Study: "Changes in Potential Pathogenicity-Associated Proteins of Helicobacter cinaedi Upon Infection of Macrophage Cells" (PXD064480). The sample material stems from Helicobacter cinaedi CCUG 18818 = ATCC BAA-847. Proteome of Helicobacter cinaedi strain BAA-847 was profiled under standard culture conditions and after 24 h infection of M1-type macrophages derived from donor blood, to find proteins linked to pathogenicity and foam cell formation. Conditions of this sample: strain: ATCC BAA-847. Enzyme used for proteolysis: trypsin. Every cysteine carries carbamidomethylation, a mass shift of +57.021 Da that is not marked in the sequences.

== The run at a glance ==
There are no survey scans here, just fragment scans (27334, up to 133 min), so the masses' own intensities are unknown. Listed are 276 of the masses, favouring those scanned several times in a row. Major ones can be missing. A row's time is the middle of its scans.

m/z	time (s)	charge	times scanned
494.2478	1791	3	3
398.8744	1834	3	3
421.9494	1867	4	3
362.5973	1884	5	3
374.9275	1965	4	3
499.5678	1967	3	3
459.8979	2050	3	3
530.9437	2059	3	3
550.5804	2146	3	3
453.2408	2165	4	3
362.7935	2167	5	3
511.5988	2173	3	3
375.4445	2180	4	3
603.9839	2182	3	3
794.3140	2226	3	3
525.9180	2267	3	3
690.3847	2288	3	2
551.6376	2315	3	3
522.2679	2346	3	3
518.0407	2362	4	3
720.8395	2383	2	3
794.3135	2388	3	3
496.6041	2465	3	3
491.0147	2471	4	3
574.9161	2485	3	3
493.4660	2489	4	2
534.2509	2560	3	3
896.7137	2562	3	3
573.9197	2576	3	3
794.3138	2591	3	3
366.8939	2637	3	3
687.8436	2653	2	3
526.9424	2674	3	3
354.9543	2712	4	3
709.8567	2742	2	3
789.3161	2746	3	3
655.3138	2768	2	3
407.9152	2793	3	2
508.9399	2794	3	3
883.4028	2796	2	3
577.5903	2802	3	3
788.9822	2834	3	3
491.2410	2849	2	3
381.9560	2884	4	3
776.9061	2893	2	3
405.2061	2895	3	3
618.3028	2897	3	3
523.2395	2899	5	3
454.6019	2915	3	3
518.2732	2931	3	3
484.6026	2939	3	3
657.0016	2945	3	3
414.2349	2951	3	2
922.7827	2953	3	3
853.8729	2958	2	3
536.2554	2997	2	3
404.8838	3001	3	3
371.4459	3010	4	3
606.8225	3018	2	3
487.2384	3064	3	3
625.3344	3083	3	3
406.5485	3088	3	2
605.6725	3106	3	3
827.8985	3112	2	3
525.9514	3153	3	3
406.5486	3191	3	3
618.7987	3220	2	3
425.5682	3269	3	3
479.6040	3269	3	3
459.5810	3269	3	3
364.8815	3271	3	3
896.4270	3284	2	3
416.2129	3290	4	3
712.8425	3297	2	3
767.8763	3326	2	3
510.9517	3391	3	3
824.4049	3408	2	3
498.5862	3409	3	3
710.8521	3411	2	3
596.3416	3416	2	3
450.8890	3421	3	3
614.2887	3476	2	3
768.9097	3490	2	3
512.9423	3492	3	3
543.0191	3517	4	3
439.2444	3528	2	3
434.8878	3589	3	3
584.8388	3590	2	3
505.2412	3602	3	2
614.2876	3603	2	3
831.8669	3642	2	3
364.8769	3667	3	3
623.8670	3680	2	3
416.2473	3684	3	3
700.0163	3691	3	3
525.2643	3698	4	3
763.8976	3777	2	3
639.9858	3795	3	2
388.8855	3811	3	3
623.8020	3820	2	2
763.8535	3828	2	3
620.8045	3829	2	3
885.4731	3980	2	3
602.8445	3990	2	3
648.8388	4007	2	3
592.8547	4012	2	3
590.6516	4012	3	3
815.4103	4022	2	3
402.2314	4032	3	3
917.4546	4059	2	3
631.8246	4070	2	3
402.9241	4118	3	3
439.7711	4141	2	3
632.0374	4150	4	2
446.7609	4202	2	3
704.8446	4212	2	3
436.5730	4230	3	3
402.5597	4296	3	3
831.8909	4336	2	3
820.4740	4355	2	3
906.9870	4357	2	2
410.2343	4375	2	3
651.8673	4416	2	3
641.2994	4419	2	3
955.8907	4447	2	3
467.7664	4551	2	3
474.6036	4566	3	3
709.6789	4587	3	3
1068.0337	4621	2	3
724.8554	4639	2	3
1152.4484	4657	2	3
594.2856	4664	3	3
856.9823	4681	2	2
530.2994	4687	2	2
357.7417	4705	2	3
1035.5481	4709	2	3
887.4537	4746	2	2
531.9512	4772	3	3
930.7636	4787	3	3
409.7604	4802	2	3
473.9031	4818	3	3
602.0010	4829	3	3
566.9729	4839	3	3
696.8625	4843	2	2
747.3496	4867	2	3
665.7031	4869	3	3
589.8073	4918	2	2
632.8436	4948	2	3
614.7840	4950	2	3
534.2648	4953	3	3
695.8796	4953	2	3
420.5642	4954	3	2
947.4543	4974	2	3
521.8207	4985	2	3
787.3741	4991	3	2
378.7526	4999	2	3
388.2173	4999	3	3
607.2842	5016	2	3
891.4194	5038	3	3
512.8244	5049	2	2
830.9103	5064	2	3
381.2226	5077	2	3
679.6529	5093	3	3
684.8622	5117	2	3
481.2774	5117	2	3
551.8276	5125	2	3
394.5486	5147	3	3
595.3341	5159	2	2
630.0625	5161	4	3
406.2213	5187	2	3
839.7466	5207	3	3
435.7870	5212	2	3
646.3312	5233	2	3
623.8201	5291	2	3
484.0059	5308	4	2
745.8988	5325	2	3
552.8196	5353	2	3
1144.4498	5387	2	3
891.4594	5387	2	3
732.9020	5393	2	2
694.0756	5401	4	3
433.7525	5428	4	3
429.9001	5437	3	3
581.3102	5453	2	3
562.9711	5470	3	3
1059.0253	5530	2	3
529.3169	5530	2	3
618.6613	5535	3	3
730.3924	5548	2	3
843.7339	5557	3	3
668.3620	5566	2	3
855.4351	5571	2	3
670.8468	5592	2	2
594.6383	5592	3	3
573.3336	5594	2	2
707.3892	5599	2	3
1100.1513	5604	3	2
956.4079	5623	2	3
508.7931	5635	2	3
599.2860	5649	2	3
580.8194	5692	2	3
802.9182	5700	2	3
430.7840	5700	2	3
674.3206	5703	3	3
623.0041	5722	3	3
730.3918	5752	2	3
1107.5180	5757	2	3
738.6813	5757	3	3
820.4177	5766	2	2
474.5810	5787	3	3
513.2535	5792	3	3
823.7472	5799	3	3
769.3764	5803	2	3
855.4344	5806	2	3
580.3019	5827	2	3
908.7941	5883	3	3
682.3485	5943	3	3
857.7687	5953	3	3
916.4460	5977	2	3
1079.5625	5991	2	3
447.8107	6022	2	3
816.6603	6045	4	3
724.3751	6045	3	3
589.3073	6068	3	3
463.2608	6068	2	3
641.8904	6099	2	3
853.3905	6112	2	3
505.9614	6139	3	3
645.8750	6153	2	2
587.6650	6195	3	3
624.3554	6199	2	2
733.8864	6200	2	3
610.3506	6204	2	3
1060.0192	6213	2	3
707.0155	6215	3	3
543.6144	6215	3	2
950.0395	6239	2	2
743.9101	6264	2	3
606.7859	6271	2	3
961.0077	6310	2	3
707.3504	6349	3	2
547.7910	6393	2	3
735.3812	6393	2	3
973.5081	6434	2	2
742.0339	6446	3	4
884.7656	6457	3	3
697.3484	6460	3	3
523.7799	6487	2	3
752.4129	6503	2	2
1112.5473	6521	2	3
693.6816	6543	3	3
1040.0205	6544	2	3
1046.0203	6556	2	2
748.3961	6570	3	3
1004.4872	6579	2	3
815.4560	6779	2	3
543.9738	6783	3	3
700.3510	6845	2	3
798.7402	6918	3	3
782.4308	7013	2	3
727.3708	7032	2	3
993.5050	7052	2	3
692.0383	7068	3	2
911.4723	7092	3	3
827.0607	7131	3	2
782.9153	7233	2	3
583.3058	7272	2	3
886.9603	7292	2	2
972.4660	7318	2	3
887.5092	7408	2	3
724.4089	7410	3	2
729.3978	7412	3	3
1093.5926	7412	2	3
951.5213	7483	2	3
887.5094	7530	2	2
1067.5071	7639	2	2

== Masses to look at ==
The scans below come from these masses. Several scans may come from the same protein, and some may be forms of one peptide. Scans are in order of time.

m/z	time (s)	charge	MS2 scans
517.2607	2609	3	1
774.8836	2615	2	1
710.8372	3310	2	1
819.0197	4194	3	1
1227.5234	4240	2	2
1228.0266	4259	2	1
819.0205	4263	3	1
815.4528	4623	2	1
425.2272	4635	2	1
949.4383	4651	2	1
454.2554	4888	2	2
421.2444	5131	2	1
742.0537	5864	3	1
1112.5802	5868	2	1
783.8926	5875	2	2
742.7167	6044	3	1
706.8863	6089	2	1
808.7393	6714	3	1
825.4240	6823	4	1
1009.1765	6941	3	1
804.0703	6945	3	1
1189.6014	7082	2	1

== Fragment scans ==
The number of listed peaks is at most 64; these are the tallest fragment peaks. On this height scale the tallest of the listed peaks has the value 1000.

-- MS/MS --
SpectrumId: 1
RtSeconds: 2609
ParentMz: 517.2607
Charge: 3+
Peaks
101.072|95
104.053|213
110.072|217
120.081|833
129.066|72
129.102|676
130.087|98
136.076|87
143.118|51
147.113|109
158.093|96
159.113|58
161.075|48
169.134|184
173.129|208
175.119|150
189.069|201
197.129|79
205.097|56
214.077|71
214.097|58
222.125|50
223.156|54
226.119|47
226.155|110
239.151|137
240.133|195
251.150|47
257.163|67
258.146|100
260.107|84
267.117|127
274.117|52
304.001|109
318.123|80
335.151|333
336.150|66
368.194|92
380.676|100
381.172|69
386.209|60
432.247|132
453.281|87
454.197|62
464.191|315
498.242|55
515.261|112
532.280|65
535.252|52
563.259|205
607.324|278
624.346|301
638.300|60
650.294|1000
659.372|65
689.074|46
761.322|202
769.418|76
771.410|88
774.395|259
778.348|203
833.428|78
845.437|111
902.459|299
What it could be:
1. KQPVGNFQSVECR with an M+1 precursor | 99%
Labelled peaks: 101.072 = imm. Q; 120.081 = imm. F; 158.093 = y1-NH3; 169.134 = PV-CO internal; 175.119 = y1; 197.129 = PV internal; 226.119 = QP internal; 239.151 = b2-H2O; 240.133 = b2-NH3; 257.163 = b2; 318.123 = y2-NH3; 335.151 = y2; 368.194 = PVGN internal; 380.676 = y6-H2O²⁺; 381.172 = y6-NH3²⁺; 386.209 = b7²⁺; 453.281 = b4; 464.191 = y3; 515.261 = PVGNF internal; 563.259 = y4; 607.324 = b6-NH3; 624.346 = b6; 638.300 = y11-NH3²⁺; 650.294 = y5; 761.322 = y6-NH3; 771.410 = b7; 778.348 = y6

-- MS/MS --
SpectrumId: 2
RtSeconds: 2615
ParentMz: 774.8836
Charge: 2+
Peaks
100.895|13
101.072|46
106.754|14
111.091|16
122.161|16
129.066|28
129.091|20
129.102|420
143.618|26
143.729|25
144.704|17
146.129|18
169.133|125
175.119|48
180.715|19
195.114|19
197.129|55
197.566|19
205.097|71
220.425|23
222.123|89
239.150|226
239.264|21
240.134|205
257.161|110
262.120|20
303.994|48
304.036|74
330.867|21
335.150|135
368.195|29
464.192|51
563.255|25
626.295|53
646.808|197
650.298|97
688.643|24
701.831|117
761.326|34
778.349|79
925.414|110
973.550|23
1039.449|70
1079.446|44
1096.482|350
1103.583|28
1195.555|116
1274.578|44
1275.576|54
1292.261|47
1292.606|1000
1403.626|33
What it could be:
1. KQPVGNFQSVECR | 99%
Labelled peaks: 101.072 = imm. Q; 169.133 = PV-CO internal; 175.119 = y1; 197.129 = PV internal; 239.150 = b2-H2O; 240.134 = b2-NH3; 257.161 = b2; 262.120 = NF internal; 335.150 = y2; 368.195 = PVGN internal; 464.192 = y3; 563.255 = y4; 646.808 = y11²⁺; 650.298 = y5; 701.831 = y12-H2O²⁺; 761.326 = y6-NH3; 778.349 = y6; 925.414 = y7; 1039.449 = y8; 1079.446 = y9-NH3; 1096.482 = y9; 1195.555 = y10; 1274.578 = y11-H2O; 1275.576 = y11-NH3; 1292.606 = y11; 1403.626 = y12-NH3

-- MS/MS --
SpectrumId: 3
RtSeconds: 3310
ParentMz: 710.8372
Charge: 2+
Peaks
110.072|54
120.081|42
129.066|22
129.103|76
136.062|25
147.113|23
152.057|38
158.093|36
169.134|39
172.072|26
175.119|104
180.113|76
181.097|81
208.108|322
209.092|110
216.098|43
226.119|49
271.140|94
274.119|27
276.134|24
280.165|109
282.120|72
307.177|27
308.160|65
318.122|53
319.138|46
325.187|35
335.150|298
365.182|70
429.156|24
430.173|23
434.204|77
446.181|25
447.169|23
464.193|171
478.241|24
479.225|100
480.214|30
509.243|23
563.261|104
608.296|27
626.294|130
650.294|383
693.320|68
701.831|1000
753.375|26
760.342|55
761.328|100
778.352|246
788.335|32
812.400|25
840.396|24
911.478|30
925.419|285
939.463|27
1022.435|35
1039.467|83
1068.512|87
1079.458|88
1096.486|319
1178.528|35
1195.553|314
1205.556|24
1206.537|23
Compared with scan 2, the neutral mass is about 128.09 Da lighter. The peaks in common include scan 2's y3, y4, y5, y6, y7, y8, y9 and y10.
What it could be:
1. QPVGNFQSVECR | 99%
Labelled peaks: 120.081 = imm. F; 158.093 = y1-NH3; 172.072 = GN internal; 175.119 = y1; 208.108 = b2-H2O; 209.092 = b2-NH3; 216.098 = QS internal; 226.119 = b2; 271.140 = VGN internal; 276.134 = FQ internal; 307.177 = b3-H2O; 308.160 = b3-NH3; 318.122 = y2-NH3; 319.138 = GNF internal; 325.187 = b3; 335.150 = y2; 365.182 = b4-NH3; 446.181 = y3-H2O; 447.169 = y3-NH3; 464.193 = y3; 478.241 = b5-H2O; 479.225 = b5-NH3; 563.261 = y4; 626.294 = b6-NH3; 650.294 = y5; 701.831 = p-H2O²⁺; 753.375 = b7-H2O; 760.342 = y6-H2O; 761.328 = y6-NH3; 778.352 = y6; 840.396 = b8-H2O; 925.419 = y7; 939.463 = b9-H2O; 1022.435 = y8-NH3; 1039.467 = y8; 1068.512 = b10-H2O; 1079.458 = y9-NH3; 1096.486 = y9; 1178.528 = y10-NH3; 1195.553 = y10
Likely interfering peptide: SGHLNVFGVSM(ox)QK (2+), giving 147.113 = y1; 282.120 = b3; 509.243 = y4; 812.400 = y7; 911.478 = b9

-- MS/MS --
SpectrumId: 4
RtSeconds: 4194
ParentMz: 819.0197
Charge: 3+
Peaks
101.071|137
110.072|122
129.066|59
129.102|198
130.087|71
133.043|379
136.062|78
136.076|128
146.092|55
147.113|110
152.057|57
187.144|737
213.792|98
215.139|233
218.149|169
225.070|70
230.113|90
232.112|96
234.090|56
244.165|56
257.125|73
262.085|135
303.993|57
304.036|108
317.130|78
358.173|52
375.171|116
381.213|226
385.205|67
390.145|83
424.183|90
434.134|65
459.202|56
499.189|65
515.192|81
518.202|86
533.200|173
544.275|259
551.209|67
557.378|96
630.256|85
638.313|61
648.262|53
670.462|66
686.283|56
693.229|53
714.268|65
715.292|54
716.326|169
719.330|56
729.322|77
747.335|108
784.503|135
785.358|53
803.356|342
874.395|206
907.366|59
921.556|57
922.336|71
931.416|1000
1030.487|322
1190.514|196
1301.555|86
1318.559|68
What it could be:
1. TICTN(deam)GVCTQQCVGASGDYYAK with an M+1 precursor | 90%
Labelled peaks: 101.071 = imm. Q; 129.066 = GA internal; 129.102 = y1-H2O; 130.087 = y1-NH3; 133.043 = imm. C(cam); 136.076 = imm. Y; 147.113 = y1; 187.144 = a2; 215.139 = b2; 218.149 = y2; 230.113 = TQ internal; 234.090 = CT-CO internal; 257.125 = QQ internal; 262.085 = CT internal; 317.130 = GVC internal; 358.173 = TQQ internal; 375.171 = b3; 381.213 = y3; 390.145 = CTQ internal; 434.134 = CTN(deam)G internal; 518.202 = CTQQ internal; 544.275 = y4; 630.256 = b6-H2O; 648.262 = b6; 716.326 = y6; 729.322 = b7-H2O; 747.335 = b7; 803.356 = y7; 874.395 = y8; 907.366 = b8; 931.416 = y9; 1030.487 = y10; 1190.514 = y11; 1301.555 = y12-NH3

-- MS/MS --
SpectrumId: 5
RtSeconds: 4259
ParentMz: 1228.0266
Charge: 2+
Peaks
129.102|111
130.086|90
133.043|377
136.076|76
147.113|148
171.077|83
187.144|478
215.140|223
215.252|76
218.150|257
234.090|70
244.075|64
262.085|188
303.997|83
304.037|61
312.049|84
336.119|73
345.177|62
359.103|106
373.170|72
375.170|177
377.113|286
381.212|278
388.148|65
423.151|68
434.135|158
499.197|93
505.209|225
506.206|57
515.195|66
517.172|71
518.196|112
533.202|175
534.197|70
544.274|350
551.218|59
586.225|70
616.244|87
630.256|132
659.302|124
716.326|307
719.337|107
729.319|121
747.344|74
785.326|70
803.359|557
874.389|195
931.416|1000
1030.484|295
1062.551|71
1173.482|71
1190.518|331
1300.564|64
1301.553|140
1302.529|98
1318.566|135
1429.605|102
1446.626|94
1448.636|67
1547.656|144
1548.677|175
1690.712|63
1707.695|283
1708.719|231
What it could be:
1. TICTN(deam)GVCTQQCVGASGDYYAK with an M+1 precursor | 90%
Labelled peaks: 129.102 = y1-H2O; 130.086 = y1-NH3; 133.043 = imm. C(cam); 136.076 = imm. Y; 147.113 = y1; 187.144 = a2; 215.140 = b2; 218.150 = y2; 234.090 = CT-CO internal; 244.075 = CT-H2O internal; 262.085 = CT internal; 336.119 = GDY internal; 359.103 = CTN(deam)-H2O internal; 373.170 = TN(deam)GV internal; 375.170 = b3; 377.113 = CTN(deam) internal; 381.212 = y3; 423.151 = SGDY internal; 434.135 = CTN(deam)G internal; 544.274 = y4; 630.256 = b6-H2O; 659.302 = y5; 716.326 = y6; 719.337 = a7; 729.319 = b7-H2O; 747.344 = b7; 803.359 = y7; 874.389 = y8; 931.416 = y9; 1030.484 = y10; 1173.482 = y11-NH3; 1190.518 = y11; 1300.564 = y12-H2O; 1301.553 = y12-NH3; 1318.566 = y12; 1429.605 = y13-NH3; 1446.626 = y13; 1547.656 = y14; 1690.712 = y15-NH3; 1707.695 = y15

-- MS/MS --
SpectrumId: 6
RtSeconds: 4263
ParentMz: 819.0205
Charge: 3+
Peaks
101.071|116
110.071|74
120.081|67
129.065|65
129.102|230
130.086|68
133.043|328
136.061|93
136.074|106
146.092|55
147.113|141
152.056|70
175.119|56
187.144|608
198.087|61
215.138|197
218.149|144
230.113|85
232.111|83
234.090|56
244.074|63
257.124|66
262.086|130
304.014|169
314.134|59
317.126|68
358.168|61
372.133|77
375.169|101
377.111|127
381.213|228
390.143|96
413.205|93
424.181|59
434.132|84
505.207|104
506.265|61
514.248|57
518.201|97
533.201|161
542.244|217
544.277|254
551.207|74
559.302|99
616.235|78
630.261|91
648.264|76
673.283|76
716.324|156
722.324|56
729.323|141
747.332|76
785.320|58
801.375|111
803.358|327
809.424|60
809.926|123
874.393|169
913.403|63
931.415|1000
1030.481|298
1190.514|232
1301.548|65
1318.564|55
What it could be:
1. TICTN(deam)GVCTQQCVGASGDYYAK with an M+1 precursor | 90%
Labelled peaks: 101.071 = imm. Q; 129.065 = GA internal; 129.102 = y1-H2O; 130.086 = y1-NH3; 133.043 = imm. C(cam); 136.074 = imm. Y; 147.113 = y1; 187.144 = a2; 215.138 = b2; 218.149 = y2; 230.113 = TQ internal; 234.090 = CT-CO internal; 244.074 = CT-H2O internal; 257.124 = QQ internal; 262.086 = CT internal; 317.126 = GVC internal; 372.133 = CTQ-H2O internal; 375.169 = b3; 377.111 = CTN(deam) internal; 381.213 = y3; 390.143 = CTQ internal; 434.132 = CTN(deam)G internal; 518.201 = CTQQ internal; 544.277 = y4; 630.261 = b6-H2O; 648.264 = b6; 716.324 = y6; 729.323 = b7-H2O; 747.332 = b7; 803.358 = y7; 874.393 = y8; 913.403 = y9-H2O; 931.415 = y9; 1030.481 = y10; 1190.514 = y11; 1301.548 = y12-NH3; 1318.564 = y12

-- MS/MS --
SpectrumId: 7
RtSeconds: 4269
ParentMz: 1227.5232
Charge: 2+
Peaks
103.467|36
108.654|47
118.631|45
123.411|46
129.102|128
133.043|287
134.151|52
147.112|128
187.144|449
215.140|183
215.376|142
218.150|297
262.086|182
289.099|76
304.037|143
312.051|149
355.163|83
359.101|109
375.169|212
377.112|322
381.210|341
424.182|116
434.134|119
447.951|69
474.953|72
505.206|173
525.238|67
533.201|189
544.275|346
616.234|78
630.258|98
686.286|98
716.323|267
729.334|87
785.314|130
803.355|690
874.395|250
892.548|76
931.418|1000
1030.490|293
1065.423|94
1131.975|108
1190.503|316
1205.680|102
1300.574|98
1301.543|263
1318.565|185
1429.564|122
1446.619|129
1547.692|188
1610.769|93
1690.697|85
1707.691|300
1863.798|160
What it could be:
1. TICTN(deam)GVCTQQCVGASGDYYAK | 90%
Labelled peaks: 129.102 = y1-H2O; 133.043 = imm. C(cam); 147.112 = y1; 187.144 = a2; 215.140 = b2; 218.150 = y2; 262.086 = CT internal; 359.101 = CTN(deam)-H2O internal; 375.169 = b3; 377.112 = CTN(deam) internal; 381.210 = y3; 434.134 = CTN(deam)G internal; 544.275 = y4; 630.258 = b6-H2O; 716.323 = y6; 729.334 = b7-H2O; 803.355 = y7; 874.395 = y8; 931.418 = y9; 1030.490 = y10; 1190.503 = y11; 1300.574 = y12-H2O; 1301.543 = y12-NH3; 1318.565 = y12; 1446.619 = y13; 1547.692 = y14; 1690.697 = y15-NH3; 1707.691 = y15; 1863.798 = y17

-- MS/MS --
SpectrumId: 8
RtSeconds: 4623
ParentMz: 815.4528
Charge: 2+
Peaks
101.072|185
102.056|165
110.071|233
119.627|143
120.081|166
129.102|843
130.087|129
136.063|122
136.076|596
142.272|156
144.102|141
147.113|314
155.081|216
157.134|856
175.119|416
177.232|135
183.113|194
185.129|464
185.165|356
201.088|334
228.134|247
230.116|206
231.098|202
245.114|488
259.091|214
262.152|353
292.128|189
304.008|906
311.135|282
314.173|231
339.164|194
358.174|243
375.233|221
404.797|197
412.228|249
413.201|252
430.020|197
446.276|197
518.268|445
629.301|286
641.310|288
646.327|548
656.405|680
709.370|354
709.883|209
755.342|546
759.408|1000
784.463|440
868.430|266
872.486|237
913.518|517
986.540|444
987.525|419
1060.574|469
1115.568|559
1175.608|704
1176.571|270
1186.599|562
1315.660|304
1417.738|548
What it could be: unidentified

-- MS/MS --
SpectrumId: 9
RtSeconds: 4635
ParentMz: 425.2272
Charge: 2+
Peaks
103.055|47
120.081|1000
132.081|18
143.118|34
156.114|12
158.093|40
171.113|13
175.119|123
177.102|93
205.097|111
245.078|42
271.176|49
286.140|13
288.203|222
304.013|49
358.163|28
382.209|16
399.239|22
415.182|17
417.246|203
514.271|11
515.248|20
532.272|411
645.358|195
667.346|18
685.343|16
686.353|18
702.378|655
What it could be:
1. FGIDELR | 99%
Labelled peaks: 120.081 = imm. F; 143.118 = GI-CO internal; 158.093 = y1-NH3; 171.113 = GI internal; 175.119 = y1; 177.102 = a2; 205.097 = b2; 245.078 = DE internal; 271.176 = y2-NH3; 286.140 = GID internal; 288.203 = y2; 358.163 = IDE internal; 399.239 = y3-H2O; 415.182 = GIDE internal; 417.246 = y3; 515.248 = y4-NH3; 532.272 = y4; 645.358 = y5; 702.378 = y6

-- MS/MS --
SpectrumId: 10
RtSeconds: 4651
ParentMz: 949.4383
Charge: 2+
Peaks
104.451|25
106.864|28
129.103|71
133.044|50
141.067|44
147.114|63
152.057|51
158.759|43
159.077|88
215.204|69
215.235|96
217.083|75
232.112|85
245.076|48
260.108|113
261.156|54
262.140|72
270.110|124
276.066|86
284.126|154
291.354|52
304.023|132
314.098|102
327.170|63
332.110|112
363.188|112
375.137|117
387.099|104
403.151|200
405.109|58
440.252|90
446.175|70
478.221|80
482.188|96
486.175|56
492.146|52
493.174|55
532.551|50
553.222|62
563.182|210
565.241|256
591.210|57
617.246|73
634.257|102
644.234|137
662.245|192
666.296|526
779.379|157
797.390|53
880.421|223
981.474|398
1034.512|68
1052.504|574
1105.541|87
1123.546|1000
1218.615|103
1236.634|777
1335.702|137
What it could be:
1. ASEDCVIAATTITSDTDK | 99%
Labelled peaks: 129.103 = y1-H2O; 133.044 = imm. C(cam); 141.067 = b2-H2O; 147.114 = y1; 159.077 = b2; 217.083 = SE internal; 232.112 = CV-CO internal; 245.076 = ED internal; 260.108 = CV internal; 262.140 = y2; 270.110 = b3-H2O; 276.066 = DC internal; 314.098 = SED-H2O internal; 332.110 = SED internal; 363.188 = y3; 387.099 = EDC-H2O internal; 403.151 = b4; 405.109 = EDC internal; 478.221 = y4; 563.182 = b5; 565.241 = y5; 644.234 = b6-H2O; 662.245 = b6; 666.296 = y6; 779.379 = y7; 880.421 = y8; 981.474 = y9; 1034.512 = y10-H2O; 1052.504 = y10; 1105.541 = y11-H2O; 1123.546 = y11; 1218.615 = y12-H2O; 1236.634 = y12; 1335.702 = y13

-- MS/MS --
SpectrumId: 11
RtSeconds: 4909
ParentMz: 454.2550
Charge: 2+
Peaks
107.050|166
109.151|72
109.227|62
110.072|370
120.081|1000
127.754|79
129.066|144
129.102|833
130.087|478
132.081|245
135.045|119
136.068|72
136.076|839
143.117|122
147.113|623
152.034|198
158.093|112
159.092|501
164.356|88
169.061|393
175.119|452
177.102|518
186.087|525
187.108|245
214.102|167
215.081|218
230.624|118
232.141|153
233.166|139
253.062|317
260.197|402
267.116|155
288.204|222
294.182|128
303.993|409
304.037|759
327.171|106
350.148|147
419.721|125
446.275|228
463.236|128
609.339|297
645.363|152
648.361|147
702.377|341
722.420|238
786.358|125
What it could be:
1. GQLYWLK | 99%
Labelled peaks: 129.102 = y1-H2O; 130.087 = y1-NH3; 136.076 = imm. Y; 147.113 = y1; 158.093 = a2; 159.092 = imm. W; 169.061 = b2-NH3; 186.087 = b2; 260.197 = y2; 446.275 = y3; 463.236 = LYW internal; 609.339 = y4; 722.420 = y5

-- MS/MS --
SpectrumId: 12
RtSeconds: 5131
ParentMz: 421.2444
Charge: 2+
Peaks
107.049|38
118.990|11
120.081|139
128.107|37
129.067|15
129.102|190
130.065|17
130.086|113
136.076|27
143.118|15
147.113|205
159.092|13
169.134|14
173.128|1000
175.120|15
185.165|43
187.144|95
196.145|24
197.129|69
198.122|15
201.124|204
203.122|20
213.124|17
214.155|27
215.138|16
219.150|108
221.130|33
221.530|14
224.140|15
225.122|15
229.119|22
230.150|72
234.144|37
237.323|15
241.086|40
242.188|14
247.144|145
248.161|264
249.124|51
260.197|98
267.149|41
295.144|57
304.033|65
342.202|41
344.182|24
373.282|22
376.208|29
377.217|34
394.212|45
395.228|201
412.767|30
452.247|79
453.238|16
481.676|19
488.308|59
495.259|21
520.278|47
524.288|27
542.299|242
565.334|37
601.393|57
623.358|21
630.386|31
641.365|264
What it could be:
1. SLVFFTK | 99%
Labelled peaks: 120.081 = imm. F; 129.102 = y1-H2O; 130.086 = y1-NH3; 147.113 = y1; 173.128 = a2; 201.124 = b2; 219.150 = VF-CO internal; 221.130 = FT-CO internal; 230.150 = y2-H2O; 247.144 = VF internal; 248.161 = y2; 249.124 = FT internal; 267.149 = FF-CO internal; 295.144 = FF internal; 377.217 = y3-H2O; 394.212 = VFF internal; 395.228 = y3; 495.259 = VFFT internal; 524.288 = y4-H2O; 542.299 = y4; 623.358 = y5-H2O; 641.365 = y5

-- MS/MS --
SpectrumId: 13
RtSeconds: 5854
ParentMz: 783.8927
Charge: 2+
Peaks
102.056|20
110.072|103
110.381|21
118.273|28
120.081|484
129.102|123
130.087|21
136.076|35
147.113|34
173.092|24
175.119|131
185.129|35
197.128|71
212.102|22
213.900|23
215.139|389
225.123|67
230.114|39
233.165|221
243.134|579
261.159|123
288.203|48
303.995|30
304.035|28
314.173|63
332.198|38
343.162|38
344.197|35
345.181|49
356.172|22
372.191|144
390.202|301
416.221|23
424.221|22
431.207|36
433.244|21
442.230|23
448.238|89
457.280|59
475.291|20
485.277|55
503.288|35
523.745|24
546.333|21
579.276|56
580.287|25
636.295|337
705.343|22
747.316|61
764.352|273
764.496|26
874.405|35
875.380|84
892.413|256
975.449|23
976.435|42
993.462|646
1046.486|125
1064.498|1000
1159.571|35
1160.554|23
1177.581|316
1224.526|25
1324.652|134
What it could be:
1. ELFIATQQGMCIR | 99%
Labelled peaks: 102.056 = a1; 120.081 = imm. F; 173.092 = AT internal; 175.119 = y1; 185.129 = IA internal; 212.102 = TQ-H2O internal; 215.139 = a2; 225.123 = b2-H2O; 230.114 = TQ internal; 233.165 = LF-CO internal; 243.134 = b2; 261.159 = LF internal; 288.203 = y2; 332.198 = FIA internal; 372.191 = b3-H2O; 390.202 = b3; 431.207 = y3-NH3; 433.244 = FIAT internal; 448.238 = y3; 475.291 = a4; 485.277 = b4-H2O; 503.288 = b4; 523.745 = y9-H2O²⁺; 579.276 = y4; 580.287 = y10-H2O²⁺; 636.295 = y5; 764.352 = y6; 875.380 = y7-NH3; 892.413 = y7; 975.449 = y8-H2O; 976.435 = y8-NH3; 993.462 = y8; 1046.486 = y9-H2O; 1064.498 = y9; 1159.571 = y10-H2O; 1160.554 = y10-NH3; 1177.581 = y10; 1324.652 = y11

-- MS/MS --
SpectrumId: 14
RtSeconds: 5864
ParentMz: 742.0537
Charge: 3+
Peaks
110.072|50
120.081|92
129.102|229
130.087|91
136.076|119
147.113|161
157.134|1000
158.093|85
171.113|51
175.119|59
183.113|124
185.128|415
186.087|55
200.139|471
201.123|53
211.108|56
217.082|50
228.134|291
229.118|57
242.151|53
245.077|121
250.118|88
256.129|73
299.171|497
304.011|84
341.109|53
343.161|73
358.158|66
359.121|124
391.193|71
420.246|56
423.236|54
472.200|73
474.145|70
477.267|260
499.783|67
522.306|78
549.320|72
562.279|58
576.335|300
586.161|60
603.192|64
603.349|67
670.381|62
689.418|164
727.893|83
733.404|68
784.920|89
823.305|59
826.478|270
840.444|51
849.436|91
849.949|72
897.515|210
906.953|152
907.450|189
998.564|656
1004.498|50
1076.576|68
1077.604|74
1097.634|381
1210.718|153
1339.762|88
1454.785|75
What it could be:
1. AINLDENDELVTAHIVGSSVK | 99%
Labelled peaks: 110.072 = imm. H; 129.102 = y1-H2O; 130.087 = y1-NH3; 147.113 = y1; 157.134 = a2; 183.113 = VT-H2O internal; 185.128 = b2; 200.139 = IN-CO internal; 201.123 = VT internal; 217.082 = DE-CO internal; 228.134 = IN internal; 229.118 = LD internal; 245.077 = DE internal; 299.171 = b3; 341.109 = DEN-H2O internal; 343.161 = NLD internal; 358.158 = LDE internal; 359.121 = DEN internal; 420.246 = y4; 423.236 = TAHI internal; 472.200 = NLDE internal; 474.145 = DEND internal; 477.267 = y5; 499.783 = y10²⁺; 549.320 = y11²⁺; 576.335 = y6; 670.381 = y13²⁺; 689.418 = y7; 727.893 = y14²⁺; 784.920 = y15²⁺; 826.478 = y8; 849.436 = y16²⁺; 897.515 = y9; 906.953 = y17²⁺; 907.450 = y17²⁺ 13C; 998.564 = y10; 1097.634 = y11; 1210.718 = y12; 1339.762 = y13; 1454.785 = y14

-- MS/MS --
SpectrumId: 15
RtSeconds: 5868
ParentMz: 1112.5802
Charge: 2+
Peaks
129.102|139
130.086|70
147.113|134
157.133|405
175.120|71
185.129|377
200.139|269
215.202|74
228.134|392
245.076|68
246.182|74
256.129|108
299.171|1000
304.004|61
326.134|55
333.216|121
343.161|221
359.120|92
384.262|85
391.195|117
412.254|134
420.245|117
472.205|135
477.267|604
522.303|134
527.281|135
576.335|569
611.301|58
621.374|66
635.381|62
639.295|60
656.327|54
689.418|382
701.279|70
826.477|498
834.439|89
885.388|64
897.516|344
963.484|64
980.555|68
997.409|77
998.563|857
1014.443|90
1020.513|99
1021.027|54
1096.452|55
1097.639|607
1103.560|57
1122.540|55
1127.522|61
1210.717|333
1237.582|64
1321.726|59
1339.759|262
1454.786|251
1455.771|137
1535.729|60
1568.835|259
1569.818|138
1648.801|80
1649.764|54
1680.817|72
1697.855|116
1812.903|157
The same neutral mass as scan 14, at another charge and at about the same time. Shared peaks include that scan's y7, y8, y9, y10, y11, y12, y13 and y14.
What it could be:
1. AINLDENDELVTAHIVGSSVK | 99%
Labelled peaks: 129.102 = y1-H2O; 130.086 = y1-NH3; 147.113 = y1; 157.133 = a2; 185.129 = b2; 200.139 = IN-CO internal; 228.134 = IN internal; 245.076 = DE internal; 246.182 = y2; 299.171 = b3; 333.216 = y3; 343.161 = NLD internal; 359.120 = DEN internal; 384.262 = a4; 412.254 = b4; 420.245 = y4; 472.205 = NLDE internal; 477.267 = y5; 527.281 = b5; 576.335 = y6; 639.295 = b6-NH3; 656.327 = b6; 689.418 = y7; 826.477 = y8; 885.388 = b8; 897.516 = y9; 963.484 = y18²⁺; 980.555 = y10-H2O; 997.409 = b9-NH3; 998.563 = y10; 1014.443 = b9; 1020.513 = y19²⁺; 1097.639 = y11; 1103.560 = p-H2O²⁺; 1127.522 = b10; 1210.717 = y12; 1339.759 = y13; 1454.786 = y14; 1535.729 = b14; 1568.835 = y15; 1648.801 = b15; 1697.855 = y16; 1812.903 = y17

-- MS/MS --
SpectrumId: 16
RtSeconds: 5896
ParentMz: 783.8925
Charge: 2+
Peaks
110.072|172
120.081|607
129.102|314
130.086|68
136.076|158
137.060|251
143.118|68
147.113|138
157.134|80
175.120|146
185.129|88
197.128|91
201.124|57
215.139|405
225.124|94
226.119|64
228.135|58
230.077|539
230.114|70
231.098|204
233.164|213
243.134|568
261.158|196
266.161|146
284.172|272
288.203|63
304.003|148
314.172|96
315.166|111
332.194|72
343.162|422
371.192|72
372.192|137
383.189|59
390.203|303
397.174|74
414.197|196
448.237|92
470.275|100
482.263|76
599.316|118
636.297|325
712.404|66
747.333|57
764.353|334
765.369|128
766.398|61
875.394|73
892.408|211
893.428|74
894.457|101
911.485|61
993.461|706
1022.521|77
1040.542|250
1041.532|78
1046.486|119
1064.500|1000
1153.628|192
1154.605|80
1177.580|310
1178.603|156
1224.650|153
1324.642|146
Same precursor as scan 13. Shared peaks include that scan's y3, y5, y6, y7, y8, y9, y10 and y11.
What it could be:
1. ELFIATQQGMCIR | 99%
Labelled peaks: 120.081 = imm. F; 157.134 = IA-CO internal; 175.120 = y1; 185.129 = IA internal; 215.139 = a2; 225.124 = b2-H2O; 230.114 = TQ internal; 233.164 = LF-CO internal; 243.134 = b2; 261.158 = LF internal; 288.203 = y2; 332.194 = FIA internal; 372.192 = b3-H2O; 390.203 = b3; 448.237 = y3; 636.297 = y5; 747.333 = y6-NH3; 764.353 = y6; 875.394 = y7-NH3; 892.408 = y7; 993.461 = y8; 1046.486 = y9-H2O; 1064.500 = y9; 1177.580 = y10; 1324.642 = y11

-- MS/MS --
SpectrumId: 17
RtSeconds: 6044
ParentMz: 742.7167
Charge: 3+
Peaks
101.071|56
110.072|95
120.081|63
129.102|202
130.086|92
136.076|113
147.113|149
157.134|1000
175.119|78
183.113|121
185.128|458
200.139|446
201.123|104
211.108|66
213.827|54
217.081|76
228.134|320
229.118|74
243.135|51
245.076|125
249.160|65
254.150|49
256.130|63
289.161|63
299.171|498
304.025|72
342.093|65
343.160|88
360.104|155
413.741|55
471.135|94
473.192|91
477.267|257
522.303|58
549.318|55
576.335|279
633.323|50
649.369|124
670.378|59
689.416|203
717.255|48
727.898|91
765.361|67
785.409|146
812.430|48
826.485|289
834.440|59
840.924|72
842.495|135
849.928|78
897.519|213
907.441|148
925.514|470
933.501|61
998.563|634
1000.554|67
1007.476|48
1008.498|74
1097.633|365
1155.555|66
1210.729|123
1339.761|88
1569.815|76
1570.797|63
What it could be:
1. AINLDEN(deam)DELVTAHIVGSSVK with an M+1 precursor | 90%
Labelled peaks: 110.072 = imm. H; 129.102 = y1-H2O; 130.086 = y1-NH3; 147.113 = y1; 157.134 = a2; 183.113 = VT-H2O internal; 185.128 = b2; 200.139 = IN-CO internal; 201.123 = VT internal; 217.081 = DE-CO internal; 228.134 = IN internal; 229.118 = LD internal; 243.135 = EL internal; 245.076 = DE internal; 299.171 = b3; 342.093 = DEN(deam)-H2O internal; 343.160 = NLD internal; 360.104 = DEN(deam) internal; 413.741 = y8²⁺; 477.267 = y5; 549.318 = y11²⁺; 576.335 = y6; 670.378 = y13²⁺; 689.416 = y7; 727.898 = y14²⁺; 785.409 = y15²⁺; 826.485 = y8; 840.924 = y16-H2O²⁺; 849.928 = y16²⁺; 897.519 = y9; 907.441 = y17²⁺; 998.563 = y10; 1097.633 = y11; 1210.729 = y12; 1339.761 = y13; 1569.815 = y15

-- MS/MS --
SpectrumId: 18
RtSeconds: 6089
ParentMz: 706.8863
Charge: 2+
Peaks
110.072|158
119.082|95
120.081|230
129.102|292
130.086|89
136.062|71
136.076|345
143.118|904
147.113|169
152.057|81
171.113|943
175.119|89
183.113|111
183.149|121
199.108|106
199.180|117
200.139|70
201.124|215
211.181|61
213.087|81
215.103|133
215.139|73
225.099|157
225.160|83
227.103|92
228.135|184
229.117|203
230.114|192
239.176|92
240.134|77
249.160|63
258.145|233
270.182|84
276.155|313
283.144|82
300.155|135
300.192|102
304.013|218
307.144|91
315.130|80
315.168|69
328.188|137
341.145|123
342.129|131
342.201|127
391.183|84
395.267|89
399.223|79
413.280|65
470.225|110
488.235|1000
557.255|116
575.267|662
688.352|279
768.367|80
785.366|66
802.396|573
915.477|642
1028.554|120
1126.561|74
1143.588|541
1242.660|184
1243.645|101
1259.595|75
What it could be:
1. AVVN(deam)LINLSPDEK | 99%
Labelled peaks: 129.102 = y1-H2O; 130.086 = y1-NH3; 143.118 = a2; 147.113 = y1; 171.113 = b2; 183.113 = LS-H2O internal; 200.139 = IN-CO internal; 201.124 = LS internal; 213.087 = PD internal; 215.103 = VN(deam) internal; 228.135 = IN internal; 229.117 = N(deam)L internal; 258.145 = y2-H2O; 270.182 = b3; 276.155 = y2; 315.168 = NLS internal; 328.188 = VN(deam)L internal; 342.129 = PDE internal; 342.201 = N(deam)LI internal; 391.183 = y3; 470.225 = y4-H2O; 488.235 = y4; 557.255 = y5-H2O; 575.267 = y5; 688.352 = y6; 785.366 = y7-NH3; 802.396 = y7; 915.477 = y8; 1028.554 = y9; 1126.561 = y10-NH3; 1143.588 = y10; 1242.660 = y11

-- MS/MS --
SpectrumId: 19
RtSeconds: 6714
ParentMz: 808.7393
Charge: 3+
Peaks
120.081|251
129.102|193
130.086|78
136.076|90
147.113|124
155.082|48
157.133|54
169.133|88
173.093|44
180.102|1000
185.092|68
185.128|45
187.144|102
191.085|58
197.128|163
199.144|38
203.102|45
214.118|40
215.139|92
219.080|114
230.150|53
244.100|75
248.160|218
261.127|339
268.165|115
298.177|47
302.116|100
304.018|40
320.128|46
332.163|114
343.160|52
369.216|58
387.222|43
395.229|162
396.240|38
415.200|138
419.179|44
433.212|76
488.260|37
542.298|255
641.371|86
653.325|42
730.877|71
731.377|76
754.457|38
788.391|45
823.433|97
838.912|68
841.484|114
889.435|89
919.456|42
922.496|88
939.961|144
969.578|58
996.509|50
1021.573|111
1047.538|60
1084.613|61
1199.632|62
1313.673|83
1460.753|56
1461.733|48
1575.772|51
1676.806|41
Relative to scan 12, the neutral mass is about 1582.72 Da heavier. Recurring here: that scan's y1, y2, y3, y4 and y5.
What it could be:
1. IM(ox)ATITTTDFNDDKSLVFFTK | 99%
Labelled peaks: 120.081 = imm. F; 129.102 = y1-H2O; 130.086 = y1-NH3; 147.113 = y1; 155.082 = AT-H2O internal; 173.093 = AT internal; 185.092 = TT-H2O internal; 187.144 = TI-CO internal; 191.085 = M(ox)A-CO internal; 197.128 = b2-CH4SO; 203.102 = TT internal; 215.139 = TI internal; 219.080 = M(ox)A internal; 230.150 = y2-H2O; 248.160 = y2; 261.127 = b2; 268.165 = b3-CH4SO; 302.116 = M(ox)AT-H2O internal; 320.128 = M(ox)AT internal; 332.163 = b3; 369.216 = y6-NH3²⁺; 387.222 = ATIT internal; 395.229 = y3; 415.200 = b4-H2O; 419.179 = TTTD internal; 433.212 = b4; 542.298 = y4; 641.371 = y5; 730.877 = y12²⁺; 731.377 = y12²⁺ 13C; 754.457 = y6; 788.391 = y13²⁺; 838.912 = y14²⁺; 841.484 = y7; 889.435 = y15²⁺; 939.961 = y16²⁺; 969.578 = y8; 996.509 = y17²⁺; 1047.538 = b10-CH4SO; 1084.613 = y9; 1199.632 = y10; 1313.673 = y11; 1460.753 = y12; 1575.772 = y13; 1676.806 = y14
Likely interfering peptide: ALANNIVVGLSQGFSK (2+), giving 185.128 = b2; 653.325 = y6; 823.433 = y8; 922.496 = y9; 1021.573 = y10

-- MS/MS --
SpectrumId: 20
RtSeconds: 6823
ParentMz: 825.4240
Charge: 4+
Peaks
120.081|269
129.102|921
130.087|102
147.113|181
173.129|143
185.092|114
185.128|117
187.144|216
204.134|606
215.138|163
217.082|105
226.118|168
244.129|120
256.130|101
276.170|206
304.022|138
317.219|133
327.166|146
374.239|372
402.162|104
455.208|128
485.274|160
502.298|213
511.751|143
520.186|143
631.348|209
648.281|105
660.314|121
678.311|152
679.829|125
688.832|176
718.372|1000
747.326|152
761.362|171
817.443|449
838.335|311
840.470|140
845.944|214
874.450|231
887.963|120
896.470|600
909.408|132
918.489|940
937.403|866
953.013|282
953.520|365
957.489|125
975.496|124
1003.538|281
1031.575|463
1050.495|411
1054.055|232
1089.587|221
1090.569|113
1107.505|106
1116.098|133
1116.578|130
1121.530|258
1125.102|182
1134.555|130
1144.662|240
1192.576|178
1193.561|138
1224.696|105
What it could be:
1. FKASEDCVIAATTITSDTDKLLTVSEQGIGK | 99%
Labelled peaks: 120.081 = imm. F; 129.102 = y1-H2O; 130.087 = y1-NH3; 147.113 = y1; 185.128 = IA internal; 187.144 = TI-CO internal; 204.134 = y2; 215.138 = TI internal; 217.082 = SE internal; 244.129 = DK internal; 276.170 = b2; 317.219 = y3; 374.239 = y4; 402.162 = SEQG internal; 485.274 = y5-NH3; 502.298 = y5; 631.348 = y6; 678.311 = b6; 688.832 = b13-H2O²⁺; 718.372 = y7; 817.443 = y8; 838.335 = b7; 845.944 = y16²⁺; 887.963 = y17-NH3²⁺; 896.470 = y17²⁺; 909.408 = a8; 918.489 = y9; 937.403 = b8; 953.013 = y18²⁺; 953.520 = y18²⁺ 13C; 1003.538 = y19²⁺; 1031.575 = y10; 1050.495 = b9; 1054.055 = y20²⁺; 1089.587 = y21²⁺; 1116.098 = y22-H2O²⁺; 1116.578 = y22-NH3²⁺; 1121.530 = b10; 1125.102 = y22²⁺; 1134.555 = b21²⁺; 1144.662 = y11; 1192.576 = b11

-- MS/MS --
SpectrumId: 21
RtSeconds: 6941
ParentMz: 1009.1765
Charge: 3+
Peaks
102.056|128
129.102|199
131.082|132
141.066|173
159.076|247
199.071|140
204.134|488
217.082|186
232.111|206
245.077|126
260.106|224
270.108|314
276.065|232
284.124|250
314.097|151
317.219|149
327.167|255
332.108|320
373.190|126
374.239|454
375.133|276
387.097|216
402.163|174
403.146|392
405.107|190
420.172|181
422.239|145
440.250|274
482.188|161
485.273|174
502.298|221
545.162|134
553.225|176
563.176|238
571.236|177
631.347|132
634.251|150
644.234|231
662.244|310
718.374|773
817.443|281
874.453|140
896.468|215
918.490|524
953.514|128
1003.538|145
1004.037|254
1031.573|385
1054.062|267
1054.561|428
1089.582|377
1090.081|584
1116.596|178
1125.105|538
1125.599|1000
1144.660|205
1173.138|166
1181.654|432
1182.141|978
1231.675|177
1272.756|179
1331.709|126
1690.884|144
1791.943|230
What it could be:
1. ASEDCVIAATTITSDTDKLLTVSEQGIGK with an M+2 precursor | 99%
Labelled peaks: 102.056 = imm. E; 129.102 = y1-H2O; 131.082 = a2; 141.066 = b2-H2O; 159.076 = b2; 199.071 = SE-H2O internal; 204.134 = y2; 217.082 = SE internal; 232.111 = CV-CO internal; 245.077 = ED internal; 260.106 = CV internal; 270.108 = b3-H2O; 276.065 = DC internal; 314.097 = SED-H2O internal; 317.219 = y3; 332.108 = SED internal; 373.190 = CVI internal; 374.239 = y4; 375.133 = DCV internal; 387.097 = EDC-H2O internal; 402.163 = SEQG internal; 403.146 = b4; 405.107 = EDC internal; 485.273 = y5-NH3; 502.298 = y5; 545.162 = b5-H2O; 563.176 = b5; 631.347 = y6; 634.251 = a6; 644.234 = b6-H2O; 662.244 = b6; 718.374 = y7; 817.443 = y8; 896.468 = y17²⁺; 918.490 = y9; 1003.538 = y19²⁺; 1004.037 = y19²⁺ 13C; 1031.573 = y10; 1054.062 = y20²⁺; 1054.561 = y20²⁺ 13C; 1089.582 = y21²⁺; 1090.081 = y21²⁺ 13C; 1116.596 = y22-NH3²⁺; 1125.105 = y22²⁺; 1125.599 = y22²⁺ 13C; 1144.660 = y11; 1173.138 = y23-NH3²⁺; 1272.756 = y12; 1690.884 = y16; 1791.943 = y17

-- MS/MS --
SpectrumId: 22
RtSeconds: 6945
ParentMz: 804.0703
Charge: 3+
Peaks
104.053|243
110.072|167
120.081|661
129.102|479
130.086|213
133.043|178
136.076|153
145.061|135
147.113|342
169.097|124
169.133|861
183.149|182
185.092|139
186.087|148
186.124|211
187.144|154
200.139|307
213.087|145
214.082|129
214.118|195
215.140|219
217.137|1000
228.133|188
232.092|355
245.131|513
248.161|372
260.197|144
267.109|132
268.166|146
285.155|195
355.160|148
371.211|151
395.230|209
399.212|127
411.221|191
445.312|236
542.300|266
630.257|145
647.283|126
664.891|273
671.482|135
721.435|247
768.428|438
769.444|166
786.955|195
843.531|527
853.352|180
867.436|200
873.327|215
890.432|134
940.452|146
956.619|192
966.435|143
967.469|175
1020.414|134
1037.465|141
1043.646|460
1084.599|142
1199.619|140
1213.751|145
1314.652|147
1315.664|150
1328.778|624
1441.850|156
What it could be:
1. IMATITTTDFN(deam)DDKSLVFFTK with an M+1 precursor | 90%
Labelled peaks: 104.053 = imm. M; 120.081 = imm. F; 129.102 = y1-H2O; 130.086 = y1-NH3; 147.113 = y1; 217.137 = a2; 245.131 = b2; 248.161 = y2; 395.230 = y3; 399.212 = b4-H2O; 542.300 = y4; 940.452 = y16²⁺; 1084.599 = y9; 1199.619 = y10; 1314.652 = y11; 1315.664 = y11 13C

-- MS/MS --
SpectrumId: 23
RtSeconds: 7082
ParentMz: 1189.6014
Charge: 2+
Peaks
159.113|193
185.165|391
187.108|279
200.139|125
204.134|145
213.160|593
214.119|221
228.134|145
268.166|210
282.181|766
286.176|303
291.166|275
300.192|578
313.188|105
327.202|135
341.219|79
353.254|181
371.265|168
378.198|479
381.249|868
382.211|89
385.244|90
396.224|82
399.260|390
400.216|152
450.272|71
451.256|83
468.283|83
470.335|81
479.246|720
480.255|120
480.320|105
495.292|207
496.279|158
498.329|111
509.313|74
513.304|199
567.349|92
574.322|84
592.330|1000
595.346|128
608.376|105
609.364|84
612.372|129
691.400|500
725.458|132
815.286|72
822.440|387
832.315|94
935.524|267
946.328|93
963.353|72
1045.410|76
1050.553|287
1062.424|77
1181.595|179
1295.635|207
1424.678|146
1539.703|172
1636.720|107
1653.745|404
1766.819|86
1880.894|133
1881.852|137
What it could be:
1. LVSVVNINDENMDLMVLTSSGK | 99%
Labelled peaks: 185.165 = a2; 187.108 = y2-NH3; 200.139 = NI-CO internal; 204.134 = y2; 213.160 = b2; 214.119 = VN internal; 228.134 = NI internal; 268.166 = VSV-H2O internal; 282.181 = b3-H2O; 286.176 = VSV internal; 291.166 = y3; 300.192 = b3; 313.188 = VVN internal; 327.202 = VNI internal; 371.265 = a4; 378.198 = y4; 381.249 = b4-H2O; 385.244 = VSVV internal; 399.260 = b4; 470.335 = a5; 479.246 = y5; 480.320 = b5-H2O; 498.329 = b5; 574.322 = y6-H2O; 592.330 = y6; 595.346 = b6-NH3; 612.372 = b6; 691.400 = y7; 725.458 = b7; 822.440 = y8; 935.524 = y9; 1050.553 = y10; 1181.595 = y11; 1295.635 = y12; 1424.678 = y13; 1539.703 = y14; 1636.720 = y15-NH3; 1653.745 = y15; 1766.819 = y16

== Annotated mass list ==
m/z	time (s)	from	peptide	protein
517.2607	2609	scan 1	KQPVGNFQSVECR with an M+1 precursor	Lipoprotein (A0AAI8MN21)
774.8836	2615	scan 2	KQPVGNFQSVECR	Lipoprotein (A0AAI8MN21)
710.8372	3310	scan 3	QPVGNFQSVECR	Lipoprotein (A0AAI8MN21)
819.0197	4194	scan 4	TICTN(deam)GVCTQQCVGASGDYYAK with an M+1 precursor	Lipoprotein (A0AAI8MN21)
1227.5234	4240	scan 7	TICTN(deam)GVCTQQCVGASGDYYAK	Lipoprotein (A0AAI8MN21)
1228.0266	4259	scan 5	TICTN(deam)GVCTQQCVGASGDYYAK with an M+1 precursor	Lipoprotein (A0AAI8MN21)
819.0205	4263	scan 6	TICTN(deam)GVCTQQCVGASGDYYAK with an M+1 precursor	Lipoprotein (A0AAI8MN21)
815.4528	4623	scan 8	unknown	-
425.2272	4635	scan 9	FGIDELR	gyrA
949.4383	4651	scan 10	ASEDCVIAATTITSDTDK	gyrA
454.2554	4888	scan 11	GQLYWLK	gyrA
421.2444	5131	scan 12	SLVFFTK	gyrA
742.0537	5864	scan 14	AINLDENDELVTAHIVGSSVK	gyrA
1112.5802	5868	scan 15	AINLDENDELVTAHIVGSSVK	gyrA
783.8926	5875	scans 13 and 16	ELFIATQQGMCIR	gyrA
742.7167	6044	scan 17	AINLDEN(deam)DELVTAHIVGSSVK with an M+1 precursor	gyrA
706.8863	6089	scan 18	AVVN(deam)LINLSPDEK	gyrA
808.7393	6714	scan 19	IM(ox)ATITTTDFNDDKSLVFFTK	gyrA
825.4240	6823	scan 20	FKASEDCVIAATTITSDTDKLLTVSEQGIGK	gyrA
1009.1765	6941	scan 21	ASEDCVIAATTITSDTDKLLTVSEQGIGK with an M+2 precursor	gyrA
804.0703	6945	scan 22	IMATITTTDFN(deam)DDKSLVFFTK with an M+1 precursor	gyrA
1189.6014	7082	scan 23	LVSVVNINDENMDLMVLTSSGK	gyrA

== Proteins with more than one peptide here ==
- Scans 1, 2, 3, 4, 5, 6 and 7: 3 peptides of Lipoprotein (HCBAA847_1293, A0AAI8MN21). These scans cover residues 27-61 of its 61 residues.
- Scans 9, 10, 11, 12, 13, 14, 15, 16, 17, 18, 19, 20, 21, 22 and 23: 11 peptides of DNA gyrase subunit A (gyrA, A0ABN0BA72). These scans cover residues 562-568, 583-616, 638-678, 692-722 and 751-772 of its 824 residues.